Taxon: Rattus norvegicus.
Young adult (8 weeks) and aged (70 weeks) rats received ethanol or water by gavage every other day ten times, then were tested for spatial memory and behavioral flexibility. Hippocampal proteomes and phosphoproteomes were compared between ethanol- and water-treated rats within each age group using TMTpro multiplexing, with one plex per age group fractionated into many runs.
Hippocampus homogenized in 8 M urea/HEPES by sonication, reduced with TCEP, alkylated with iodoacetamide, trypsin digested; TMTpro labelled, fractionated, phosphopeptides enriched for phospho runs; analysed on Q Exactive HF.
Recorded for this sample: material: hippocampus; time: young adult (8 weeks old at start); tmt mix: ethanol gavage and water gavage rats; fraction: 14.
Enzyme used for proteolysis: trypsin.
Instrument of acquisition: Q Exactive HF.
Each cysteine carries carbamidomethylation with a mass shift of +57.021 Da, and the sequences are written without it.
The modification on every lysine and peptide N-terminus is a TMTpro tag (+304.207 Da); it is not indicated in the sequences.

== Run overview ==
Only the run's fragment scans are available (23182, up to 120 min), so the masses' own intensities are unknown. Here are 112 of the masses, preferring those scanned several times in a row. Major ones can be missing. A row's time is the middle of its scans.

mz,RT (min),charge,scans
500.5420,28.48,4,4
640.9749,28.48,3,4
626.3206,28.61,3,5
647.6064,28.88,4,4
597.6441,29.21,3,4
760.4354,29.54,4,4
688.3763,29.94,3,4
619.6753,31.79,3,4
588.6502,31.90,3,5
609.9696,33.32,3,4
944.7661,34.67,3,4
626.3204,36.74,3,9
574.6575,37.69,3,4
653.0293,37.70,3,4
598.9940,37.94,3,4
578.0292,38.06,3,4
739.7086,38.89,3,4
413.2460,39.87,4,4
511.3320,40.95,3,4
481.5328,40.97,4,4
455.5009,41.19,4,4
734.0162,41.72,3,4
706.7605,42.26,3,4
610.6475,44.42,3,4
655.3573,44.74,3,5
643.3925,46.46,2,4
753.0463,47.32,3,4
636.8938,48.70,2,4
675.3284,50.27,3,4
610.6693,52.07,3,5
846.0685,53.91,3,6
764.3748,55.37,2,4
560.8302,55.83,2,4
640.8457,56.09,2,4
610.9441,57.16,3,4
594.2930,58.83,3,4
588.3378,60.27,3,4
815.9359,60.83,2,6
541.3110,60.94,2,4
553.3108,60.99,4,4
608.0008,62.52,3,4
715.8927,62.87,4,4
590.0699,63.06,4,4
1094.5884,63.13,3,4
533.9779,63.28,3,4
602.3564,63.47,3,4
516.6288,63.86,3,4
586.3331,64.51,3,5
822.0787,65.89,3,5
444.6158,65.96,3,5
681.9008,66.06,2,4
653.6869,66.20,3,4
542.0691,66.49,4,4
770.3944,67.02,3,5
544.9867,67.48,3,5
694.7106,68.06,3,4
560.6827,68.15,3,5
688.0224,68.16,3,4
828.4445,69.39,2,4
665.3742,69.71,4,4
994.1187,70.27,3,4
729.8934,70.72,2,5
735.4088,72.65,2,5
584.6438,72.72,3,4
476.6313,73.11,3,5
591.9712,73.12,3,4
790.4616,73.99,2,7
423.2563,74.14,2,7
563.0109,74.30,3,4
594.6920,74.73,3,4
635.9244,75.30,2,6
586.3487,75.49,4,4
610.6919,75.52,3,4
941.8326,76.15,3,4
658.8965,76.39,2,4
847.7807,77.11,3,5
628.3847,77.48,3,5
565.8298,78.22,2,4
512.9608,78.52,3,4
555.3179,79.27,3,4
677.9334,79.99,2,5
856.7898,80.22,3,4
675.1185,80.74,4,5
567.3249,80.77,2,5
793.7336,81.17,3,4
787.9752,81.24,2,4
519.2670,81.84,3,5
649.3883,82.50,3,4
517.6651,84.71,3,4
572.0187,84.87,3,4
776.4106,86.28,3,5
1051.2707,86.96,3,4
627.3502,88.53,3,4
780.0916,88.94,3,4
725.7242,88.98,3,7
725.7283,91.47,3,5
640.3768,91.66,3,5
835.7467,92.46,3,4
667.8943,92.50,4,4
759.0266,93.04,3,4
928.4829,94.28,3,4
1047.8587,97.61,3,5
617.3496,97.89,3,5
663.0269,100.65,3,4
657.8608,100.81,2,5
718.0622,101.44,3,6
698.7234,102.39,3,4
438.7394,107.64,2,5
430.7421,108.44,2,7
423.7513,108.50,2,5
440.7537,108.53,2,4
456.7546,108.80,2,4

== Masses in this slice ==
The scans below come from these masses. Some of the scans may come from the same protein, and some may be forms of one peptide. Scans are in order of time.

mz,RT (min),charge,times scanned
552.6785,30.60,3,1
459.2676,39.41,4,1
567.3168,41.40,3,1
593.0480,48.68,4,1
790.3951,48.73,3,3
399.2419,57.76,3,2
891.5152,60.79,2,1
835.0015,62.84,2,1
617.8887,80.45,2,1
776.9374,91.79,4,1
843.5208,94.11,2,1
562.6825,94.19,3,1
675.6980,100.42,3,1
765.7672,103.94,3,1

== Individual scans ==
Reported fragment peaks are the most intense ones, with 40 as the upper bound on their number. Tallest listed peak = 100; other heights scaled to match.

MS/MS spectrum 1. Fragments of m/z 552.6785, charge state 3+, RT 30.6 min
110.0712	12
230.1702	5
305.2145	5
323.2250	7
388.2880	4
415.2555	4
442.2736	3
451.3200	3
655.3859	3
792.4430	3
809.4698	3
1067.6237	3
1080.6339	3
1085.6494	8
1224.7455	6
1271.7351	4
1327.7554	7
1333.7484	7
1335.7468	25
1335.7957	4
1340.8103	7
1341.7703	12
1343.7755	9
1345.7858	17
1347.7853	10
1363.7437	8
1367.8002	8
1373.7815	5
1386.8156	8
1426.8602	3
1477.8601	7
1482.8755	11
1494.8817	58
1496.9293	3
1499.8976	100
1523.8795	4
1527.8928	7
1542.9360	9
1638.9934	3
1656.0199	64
Fragment ions: [(110.0712, "imm. H"), (305.2145, "whole tag"), (415.2555, "y_4"), (655.3859, "b_4-NH3"), (792.4430, "b_5-NH3"), (809.4698, "b_5"), (1224.7455, "b_6-NH3"), (1656.0199, "precursor")]
Candidate peptides:
1) GRPGHKPSVL: 60%
Protein: Monoacylglycerol lipase ABHD6 (Abhd6, Q5XI64), if the peptide is right

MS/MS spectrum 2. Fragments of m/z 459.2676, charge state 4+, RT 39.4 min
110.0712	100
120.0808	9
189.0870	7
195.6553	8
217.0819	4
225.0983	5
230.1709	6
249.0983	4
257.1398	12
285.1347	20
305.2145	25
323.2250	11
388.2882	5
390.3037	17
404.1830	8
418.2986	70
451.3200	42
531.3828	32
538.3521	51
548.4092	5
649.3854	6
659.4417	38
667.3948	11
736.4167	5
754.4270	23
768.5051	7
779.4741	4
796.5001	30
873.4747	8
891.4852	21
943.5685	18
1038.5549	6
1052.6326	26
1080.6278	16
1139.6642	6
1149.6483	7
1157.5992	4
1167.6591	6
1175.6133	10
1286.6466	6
Fragment ions: [(110.0712, "imm. H"), (120.0808, "imm. F"), (189.0870, "internal SE-CO"), (217.0819, "internal SE"), (225.0983, "internal HS"), (257.1398, "internal HF-CO"), (285.1347, "internal HF"), (305.2145, "whole tag"), (390.3037, "a_1"), (418.2986, "b_1"), (451.3200, "y_1"), (531.3828, "b_2"), (538.3521, "y_2"), (649.3854, "y_3-H2O"), (659.4417, "b_3"), (667.3948, "y_3"), (736.4167, "y_4-H2O"), (754.4270, "y_4"), (768.5051, "a_4"), (779.4741, "b_4-NH3"), (796.5001, "b_4"), (873.4747, "y_5-H2O"), (891.4852, "y_5"), (943.5685, "b_5"), (1038.5549, "y_6"), (1052.6326, "a_6"), (1080.6278, "b_6"), (1139.6642, "a_7"), (1149.6483, "b_7-H2O"), (1157.5992, "y_7-H2O"), (1167.6591, "b_7"), (1175.6133, "y_7"), (1286.6466, "y_8-NH3")]
Candidate peptides:
1) ILQHFHSESK: 99%
Protein: Glutamine amidotransferase-like class 1 domain-containing protein 1 (Gatd1, M0R4Z8)

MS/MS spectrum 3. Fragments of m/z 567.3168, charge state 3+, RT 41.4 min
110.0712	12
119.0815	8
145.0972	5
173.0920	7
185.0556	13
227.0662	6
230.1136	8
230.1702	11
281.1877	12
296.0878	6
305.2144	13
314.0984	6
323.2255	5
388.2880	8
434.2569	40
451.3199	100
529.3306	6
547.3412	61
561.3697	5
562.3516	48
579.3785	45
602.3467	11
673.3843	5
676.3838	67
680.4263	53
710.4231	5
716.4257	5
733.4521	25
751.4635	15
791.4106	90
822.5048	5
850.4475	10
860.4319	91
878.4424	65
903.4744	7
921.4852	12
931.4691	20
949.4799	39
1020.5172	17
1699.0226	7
Fragment ions: [(145.0972, "internal AT-CO"), (173.0920, "internal AT"), (230.1136, "internal TQ"), (305.2144, "whole tag"), (434.2569, "b_1"), (451.3199, "y_1"), (529.3306, "b_2-H2O"), (547.3412, "b_2"), (561.3697, "y_2-H2O"), (562.3516, "y_2-NH3"), (579.3785, "y_2"), (676.3838, "b_3"), (680.4263, "y_3"), (733.4521, "y_4-H2O"), (751.4635, "y_4"), (791.4106, "b_4"), (822.5048, "y_5"), (850.4475, "a_5"), (860.4319, "b_5-H2O"), (878.4424, "b_5"), (921.4852, "a_6"), (931.4691, "b_6-H2O"), (949.4799, "b_6"), (1020.5172, "b_7")]
Candidate peptides:
1) ELEDSAATQK: 99%
Protein: Monoacylglycerol lipase ABHD6 (Abhd6, Q5XI64)

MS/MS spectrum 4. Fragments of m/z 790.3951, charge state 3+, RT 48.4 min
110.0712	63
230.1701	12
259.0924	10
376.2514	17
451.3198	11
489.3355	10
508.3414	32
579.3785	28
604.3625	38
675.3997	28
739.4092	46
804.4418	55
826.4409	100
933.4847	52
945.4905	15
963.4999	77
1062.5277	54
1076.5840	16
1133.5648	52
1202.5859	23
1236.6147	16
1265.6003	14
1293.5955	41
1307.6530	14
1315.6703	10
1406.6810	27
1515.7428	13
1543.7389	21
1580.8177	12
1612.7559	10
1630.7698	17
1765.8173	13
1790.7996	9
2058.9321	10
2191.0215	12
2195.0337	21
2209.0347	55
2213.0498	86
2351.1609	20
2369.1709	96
Fragment ions: [(110.0712, "imm. H"), (259.0924, "internal EE"), (376.2514, "b_1"), (451.3198, "y_1"), (489.3355, "b_2"), (508.3414, "y_2"), (579.3785, "y_3"), (604.3625, "b_3"), (675.3997, "b_4"), (739.4092, "y_4"), (804.4418, "b_5"), (826.4409, "y_5"), (933.4847, "b_6"), (945.4905, "y_6-H2O"), (963.4999, "y_6"), (1062.5277, "b_7"), (1076.5840, "y_7"), (1133.5648, "b_8"), (1236.6147, "y_8"), (1265.6003, "a_9"), (1293.5955, "b_9"), (1307.6530, "y_9"), (1406.6810, "b_10"), (1515.7428, "a_11"), (1543.7389, "b_11"), (1612.7559, "b_12-H2O"), (1630.7698, "b_12"), (1765.8173, "y_13"), (1790.7996, "b_13"), (2369.1709, "precursor")]
Candidate peptides:
1) ALDAEEEACLHSCAGK: 99%
Protein: Mitochondrial import inner membrane translocase subunit Tim10 B (Timm10b, Q9R1B1)

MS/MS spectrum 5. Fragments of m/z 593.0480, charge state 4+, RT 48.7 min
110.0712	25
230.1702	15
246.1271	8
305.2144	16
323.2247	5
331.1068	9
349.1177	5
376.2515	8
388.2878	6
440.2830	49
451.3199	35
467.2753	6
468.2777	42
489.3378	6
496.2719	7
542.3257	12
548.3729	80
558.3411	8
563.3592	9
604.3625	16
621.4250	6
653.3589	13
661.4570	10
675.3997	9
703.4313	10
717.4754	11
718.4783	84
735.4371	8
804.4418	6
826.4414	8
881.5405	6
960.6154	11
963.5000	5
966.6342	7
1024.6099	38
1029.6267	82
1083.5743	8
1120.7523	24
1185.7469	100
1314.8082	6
Same neutral mass as scan 4, at another charge and at about the same time. Recurring here: that scan's b_1, b_2, b_3, b_4, b_5, y_1, y_5 and y_6.
Fragment ions: [(110.0712, "imm. H"), (305.2144, "whole tag"), (376.2515, "b_1"), (451.3199, "y_1"), (489.3378, "b_2"), (604.3625, "b_3"), (675.3997, "b_4"), (804.4418, "b_5"), (826.4414, "y_5"), (963.5000, "y_6")]
Candidate peptides:
1) ALDAEEEACLHSCAGK: 90%
Protein: Mitochondrial import inner membrane translocase subunit Tim10 B (Timm10b, Q9R1B1)

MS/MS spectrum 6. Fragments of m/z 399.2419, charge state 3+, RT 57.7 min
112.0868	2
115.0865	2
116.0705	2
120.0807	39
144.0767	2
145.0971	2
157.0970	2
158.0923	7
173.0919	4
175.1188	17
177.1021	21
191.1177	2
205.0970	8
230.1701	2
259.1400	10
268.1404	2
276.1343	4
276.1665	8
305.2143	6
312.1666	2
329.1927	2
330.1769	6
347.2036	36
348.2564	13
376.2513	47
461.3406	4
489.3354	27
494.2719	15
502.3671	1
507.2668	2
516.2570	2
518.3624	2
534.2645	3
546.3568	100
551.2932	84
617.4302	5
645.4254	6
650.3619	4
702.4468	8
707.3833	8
Fragment ions: [(112.0868, "imm. R-NH3"), (120.0807, "imm. F"), (145.0971, "internal AT-CO"), (157.0970, "internal GV"), (158.0923, "y_1-NH3"), (173.0919, "internal AT"), (175.1188, "y_1"), (177.1021, "internal GF-CO"), (205.0970, "internal GF"), (259.1400, "y_2-NH3"), (276.1343, "internal GFA"), (276.1665, "y_2"), (305.2143, "whole tag"), (329.1927, "y_3-H2O"), (330.1769, "y_3-NH3"), (347.2036, "y_3"), (348.2564, "a_1"), (376.2513, "b_1"), (461.3406, "a_2"), (489.3354, "b_2"), (494.2719, "y_4"), (518.3624, "a_3"), (534.2645, "y_5-NH3"), (546.3568, "b_3"), (551.2932, "y_5"), (617.4302, "a_4"), (645.4254, "b_4"), (650.3619, "y_6"), (702.4468, "b_5"), (707.3833, "y_7")]
Candidate peptides:
1) ALGVGFATR: 99%
Protein: Fatty acid-binding protein, brain (Fabp7, P55051)

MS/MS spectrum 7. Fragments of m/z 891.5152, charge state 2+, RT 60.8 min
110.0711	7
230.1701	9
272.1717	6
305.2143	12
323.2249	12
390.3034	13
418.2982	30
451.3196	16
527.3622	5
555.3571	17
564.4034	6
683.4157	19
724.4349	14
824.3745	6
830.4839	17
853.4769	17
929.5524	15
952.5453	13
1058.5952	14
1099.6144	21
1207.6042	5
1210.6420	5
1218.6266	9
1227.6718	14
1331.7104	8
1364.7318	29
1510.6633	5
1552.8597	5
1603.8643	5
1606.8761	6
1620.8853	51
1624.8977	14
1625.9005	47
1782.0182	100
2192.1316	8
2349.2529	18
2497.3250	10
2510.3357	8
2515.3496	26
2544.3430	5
Fragment ions: [(110.0711, "imm. H"), (305.2143, "whole tag"), (390.3034, "a_1"), (418.2982, "b_1"), (451.3196, "y_1"), (527.3622, "a_2"), (555.3571, "b_2"), (564.4034, "y_2"), (683.4157, "b_3"), (724.4349, "y_3"), (830.4839, "b_4"), (853.4769, "y_4"), (929.5524, "b_5"), (952.5453, "y_5"), (1058.5952, "b_6"), (1099.6144, "y_6"), (1210.6420, "y_7-NH3"), (1218.6266, "b_7"), (1227.6718, "y_7"), (1331.7104, "b_8"), (1364.7318, "y_8"), (1782.0182, "precursor")]
Candidate peptides:
1) IHQFVECLK: 99%
Protein: Monoacylglycerol lipase ABHD6 (Abhd6, Q5XI64)

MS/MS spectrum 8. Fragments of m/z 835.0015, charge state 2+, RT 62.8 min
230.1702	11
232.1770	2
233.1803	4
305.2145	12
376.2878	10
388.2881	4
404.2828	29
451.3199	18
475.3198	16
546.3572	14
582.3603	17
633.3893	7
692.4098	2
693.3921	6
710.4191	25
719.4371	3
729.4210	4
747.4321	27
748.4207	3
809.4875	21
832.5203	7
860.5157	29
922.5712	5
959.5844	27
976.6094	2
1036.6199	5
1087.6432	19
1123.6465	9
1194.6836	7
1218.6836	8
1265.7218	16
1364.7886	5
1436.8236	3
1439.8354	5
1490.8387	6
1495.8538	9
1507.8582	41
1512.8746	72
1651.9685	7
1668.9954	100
Fragment ions: [(305.2145, "whole tag"), (376.2878, "a_1"), (404.2828, "b_1"), (451.3199, "y_1"), (475.3198, "b_2"), (546.3572, "b_3"), (582.3603, "y_2"), (633.3893, "b_4"), (692.4098, "y_3-H2O"), (693.3921, "y_3-NH3"), (710.4191, "y_3"), (719.4371, "a_5"), (729.4210, "b_5-H2O"), (747.4321, "b_5"), (809.4875, "y_4"), (832.5203, "a_6"), (860.5157, "b_6"), (922.5712, "y_5"), (959.5844, "b_7"), (1036.6199, "y_6"), (1087.6432, "b_8"), (1123.6465, "y_7"), (1194.6836, "y_8"), (1218.6836, "b_9"), (1265.7218, "y_9"), (1668.9954, "precursor")]
Candidate peptides:
1) VAASNIVQMK: 99%
Protein: Proteasome subunit beta type-2 (Psmb2, P40307)

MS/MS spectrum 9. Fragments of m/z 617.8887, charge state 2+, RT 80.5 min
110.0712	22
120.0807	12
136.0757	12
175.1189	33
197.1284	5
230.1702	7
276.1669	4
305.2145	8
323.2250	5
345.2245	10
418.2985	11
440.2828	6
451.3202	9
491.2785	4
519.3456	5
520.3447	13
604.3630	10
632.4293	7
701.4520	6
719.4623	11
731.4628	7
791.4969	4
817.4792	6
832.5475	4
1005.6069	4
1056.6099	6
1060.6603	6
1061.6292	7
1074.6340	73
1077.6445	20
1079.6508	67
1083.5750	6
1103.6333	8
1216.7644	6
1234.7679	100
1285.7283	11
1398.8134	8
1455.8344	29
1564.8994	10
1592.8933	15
Fragment ions: [(175.1189, "y_1"), (305.2145, "whole tag"), (418.2985, "b_1"), (519.3456, "b_2"), (632.4293, "b_3"), (701.4520, "b_4-H2O"), (719.4623, "b_4"), (817.4792, "y_7"), (832.5475, "b_5"), (1060.6603, "b_7"), (1234.7679, "precursor")]
Candidate peptides:
1) LTLSILDR: 85%
Protein: Proteasome subunit beta type-2 (Psmb2, P40307)

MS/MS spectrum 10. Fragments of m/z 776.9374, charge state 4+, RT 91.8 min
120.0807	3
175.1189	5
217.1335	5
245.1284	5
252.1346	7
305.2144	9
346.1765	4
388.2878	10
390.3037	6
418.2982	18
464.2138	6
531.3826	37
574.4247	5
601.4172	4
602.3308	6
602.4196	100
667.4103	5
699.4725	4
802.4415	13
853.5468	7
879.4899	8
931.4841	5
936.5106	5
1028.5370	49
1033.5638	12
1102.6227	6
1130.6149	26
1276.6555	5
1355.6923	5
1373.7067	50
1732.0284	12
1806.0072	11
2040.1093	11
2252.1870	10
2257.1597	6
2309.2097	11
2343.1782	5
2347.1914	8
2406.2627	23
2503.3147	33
Fragment ions: [(120.0807, "imm. F"), (175.1189, "y_1"), (217.1335, "internal PF-CO"), (245.1284, "internal PF"), (252.1346, "internal PPG"), (305.2144, "whole tag"), (346.1765, "internal PFT"), (390.3037, "a_1"), (418.2982, "b_1"), (464.2138, "internal PPGPD"), (531.3826, "b_2"), (574.4247, "a_3"), (602.3308, "y_5"), (602.4196, "b_3"), (667.4103, "internal SFK"), (699.4725, "b_4"), (802.4415, "y_7"), (853.5468, "b_6"), (879.4899, "internal PDSFK"), (931.4841, "y_8"), (1028.5370, "y_9"), (1276.6555, "y_11"), (1355.6923, "y_12-H2O"), (1373.7067, "y_12"), (1732.0284, "b_11"), (1806.0072, "y_13"), (2040.1093, "y_15"), (2252.1870, "y_17"), (2309.2097, "y_18"), (2406.2627, "y_19"), (2503.3147, "y_20")]
Candidate peptides:
1) LLAPPGPDSFKPFTPESLANIER: 99%
Protein: Sodium channel protein type 8 subunit alpha (Scn8a, O88420)

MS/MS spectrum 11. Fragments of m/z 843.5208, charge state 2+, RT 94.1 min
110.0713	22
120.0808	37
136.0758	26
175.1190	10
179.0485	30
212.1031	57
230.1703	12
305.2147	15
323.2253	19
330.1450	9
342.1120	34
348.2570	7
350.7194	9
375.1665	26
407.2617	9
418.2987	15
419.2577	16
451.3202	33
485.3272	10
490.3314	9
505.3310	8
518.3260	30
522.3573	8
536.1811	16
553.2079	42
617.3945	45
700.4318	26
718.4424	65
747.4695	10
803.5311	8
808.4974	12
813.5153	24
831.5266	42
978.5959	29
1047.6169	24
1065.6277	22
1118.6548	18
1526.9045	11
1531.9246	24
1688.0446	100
Fragment ions: [(120.0808, "imm. F"), (305.2147, "whole tag"), (418.2987, "b_1"), (451.3202, "y_1")]
Candidate peptides:
1) LFLEIVSEK: 55%
2) IQAITGRRGRPR at M+1: 10%
Protein: Monoacylglycerol lipase ABHD6 (Abhd6, Q5XI64), if the peptide is right

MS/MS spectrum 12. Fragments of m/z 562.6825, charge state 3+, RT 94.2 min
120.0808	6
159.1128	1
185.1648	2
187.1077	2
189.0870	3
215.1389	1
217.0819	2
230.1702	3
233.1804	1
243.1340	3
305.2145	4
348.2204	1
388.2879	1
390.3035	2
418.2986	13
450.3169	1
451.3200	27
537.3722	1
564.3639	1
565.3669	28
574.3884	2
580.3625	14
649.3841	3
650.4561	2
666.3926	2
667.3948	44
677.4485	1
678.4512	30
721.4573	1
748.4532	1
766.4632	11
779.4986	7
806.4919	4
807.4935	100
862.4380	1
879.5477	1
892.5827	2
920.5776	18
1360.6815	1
Fragment ions: [(120.0808, "imm. F"), (159.1128, "internal VS-CO"), (187.1077, "internal VS"), (189.0870, "internal SE-CO"), (215.1389, "internal LE-CO"), (217.0819, "internal SE"), (243.1340, "internal LE"), (305.2145, "whole tag"), (390.3035, "a_1"), (418.2986, "b_1"), (451.3200, "y_1"), (537.3722, "a_2"), (565.3669, "b_2"), (580.3625, "y_2"), (649.3841, "y_3-H2O"), (650.4561, "a_3"), (667.3948, "y_3"), (678.4512, "b_3"), (748.4532, "y_4-H2O"), (766.4632, "y_4"), (779.4986, "a_4"), (807.4935, "b_4"), (879.5477, "y_5"), (892.5827, "a_5"), (920.5776, "b_5")]
Candidate peptides:
1) LFLEIVSEK: 99%
Protein: Monoacylglycerol lipase ABHD6 (Abhd6, Q5XI64)

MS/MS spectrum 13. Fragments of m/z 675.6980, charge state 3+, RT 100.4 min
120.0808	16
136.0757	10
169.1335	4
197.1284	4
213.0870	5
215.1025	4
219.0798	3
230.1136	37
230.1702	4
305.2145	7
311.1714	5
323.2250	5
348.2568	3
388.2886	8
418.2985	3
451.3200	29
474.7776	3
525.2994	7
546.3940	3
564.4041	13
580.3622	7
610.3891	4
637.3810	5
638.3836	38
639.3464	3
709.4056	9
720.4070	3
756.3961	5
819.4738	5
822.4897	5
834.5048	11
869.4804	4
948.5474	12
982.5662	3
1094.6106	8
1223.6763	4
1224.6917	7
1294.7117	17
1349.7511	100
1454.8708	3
Fragment ions: [(120.0808, "imm. F"), (136.0757, "imm. Y"), (213.0870, "y_2-NH3"), (230.1136, "y_2"), (305.2145, "whole tag"), (311.1714, "internal PVN"), (525.2994, "b_2"), (610.3891, "a_3"), (638.3836, "b_3"), (834.5048, "b_5"), (948.5474, "b_6"), (1223.6763, "b_8"), (1294.7117, "b_9")]
Candidate peptides:
1) YGLPVNFQAM[Oxidation]LLQPN: 99%
Protein: V-type proton ATPase subunit C 1 (Atp6v1c1, Q5FVI6)

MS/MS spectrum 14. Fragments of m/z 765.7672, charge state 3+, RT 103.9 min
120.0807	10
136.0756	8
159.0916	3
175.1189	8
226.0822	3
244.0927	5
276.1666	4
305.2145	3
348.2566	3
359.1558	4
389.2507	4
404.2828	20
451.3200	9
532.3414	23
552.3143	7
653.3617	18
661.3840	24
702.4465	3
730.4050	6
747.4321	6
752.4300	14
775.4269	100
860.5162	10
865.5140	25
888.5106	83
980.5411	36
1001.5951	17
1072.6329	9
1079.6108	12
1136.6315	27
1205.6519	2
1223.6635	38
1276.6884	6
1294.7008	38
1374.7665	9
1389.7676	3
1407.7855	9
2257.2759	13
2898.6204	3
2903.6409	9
Fragment ions: [(136.0756, "imm. Y"), (175.1189, "y_1"), (226.0822, "internal EN-H2O"), (244.0927, "internal EN"), (276.1666, "y_2"), (305.2145, "whole tag"), (359.1558, "internal SGVD"), (389.2507, "y_3"), (404.2828, "b_1"), (532.3414, "b_2"), (552.3143, "y_4"), (653.3617, "y_5"), (661.3840, "b_3"), (747.4321, "a_4"), (752.4300, "y_6"), (775.4269, "b_4"), (860.5162, "a_5"), (865.5140, "y_7"), (888.5106, "b_5"), (980.5411, "y_8"), (1001.5951, "b_6"), (1072.6329, "b_7"), (1079.6108, "y_9"), (1136.6315, "y_10"), (1205.6519, "y_11-H2O"), (1223.6635, "y_11"), (1276.6884, "y_12-H2O"), (1294.7008, "y_12"), (1389.7676, "y_13-H2O"), (1407.7855, "y_13")]
Candidate peptides:
1) VQENLLASGVDLVTYITR: 99%
Protein: V-type proton ATPase subunit C 1 (Atp6v1c1, Q5FVI6)

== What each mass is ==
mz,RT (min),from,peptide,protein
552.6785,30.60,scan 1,GRPGHKPSVL (uncertain),"Abhd6, if the peptide is right"
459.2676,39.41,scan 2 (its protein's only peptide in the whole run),ILQHFHSESK,Gatd1 (rests on one peptide)
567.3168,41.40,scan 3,ELEDSAATQK,Abhd6
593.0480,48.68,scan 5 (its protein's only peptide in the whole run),ALDAEEEACLHSCAGK,Timm10b (rests on one peptide)
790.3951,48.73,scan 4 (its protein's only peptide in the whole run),ALDAEEEACLHSCAGK,Timm10b (rests on one peptide)
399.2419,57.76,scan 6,ALGVGFATR,Fabp7
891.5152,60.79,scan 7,IHQFVECLK,Abhd6
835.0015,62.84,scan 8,VAASNIVQMK,Psmb2
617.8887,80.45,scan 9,LTLSILDR,Psmb2
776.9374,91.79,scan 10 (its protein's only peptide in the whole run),LLAPPGPDSFKPFTPESLANIER,Scn8a (rests on one peptide)
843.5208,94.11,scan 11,LFLEIVSEK (uncertain),"Abhd6, if the peptide is right"
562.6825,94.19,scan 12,LFLEIVSEK,Abhd6
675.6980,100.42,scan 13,YGLPVNFQAM[Oxidation]LLQPN,Atp6v1c1
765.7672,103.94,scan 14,VQENLLASGVDLVTYITR,Atp6v1c1

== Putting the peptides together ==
- Scans 3, 7 and 12: 3 peptides of Monoacylglycerol lipase ABHD6 (Abhd6, Q5XI64). These scans cover residues 128-136, 190-199 and 246-254 of its 337 residues. Scans 1 and 11 may belong here too.
- Scans 8 and 9: 2 peptides of Proteasome subunit beta type-2 (Psmb2, P40307). These scans cover residues 20-29 and 138-145 of its 201 residues.
- Scans 13 and 14: 2 peptides of V-type proton ATPase subunit C 1 (Atp6v1c1, Q5FVI6). These scans cover residues 87-104 and 310-324 of its 382 residues.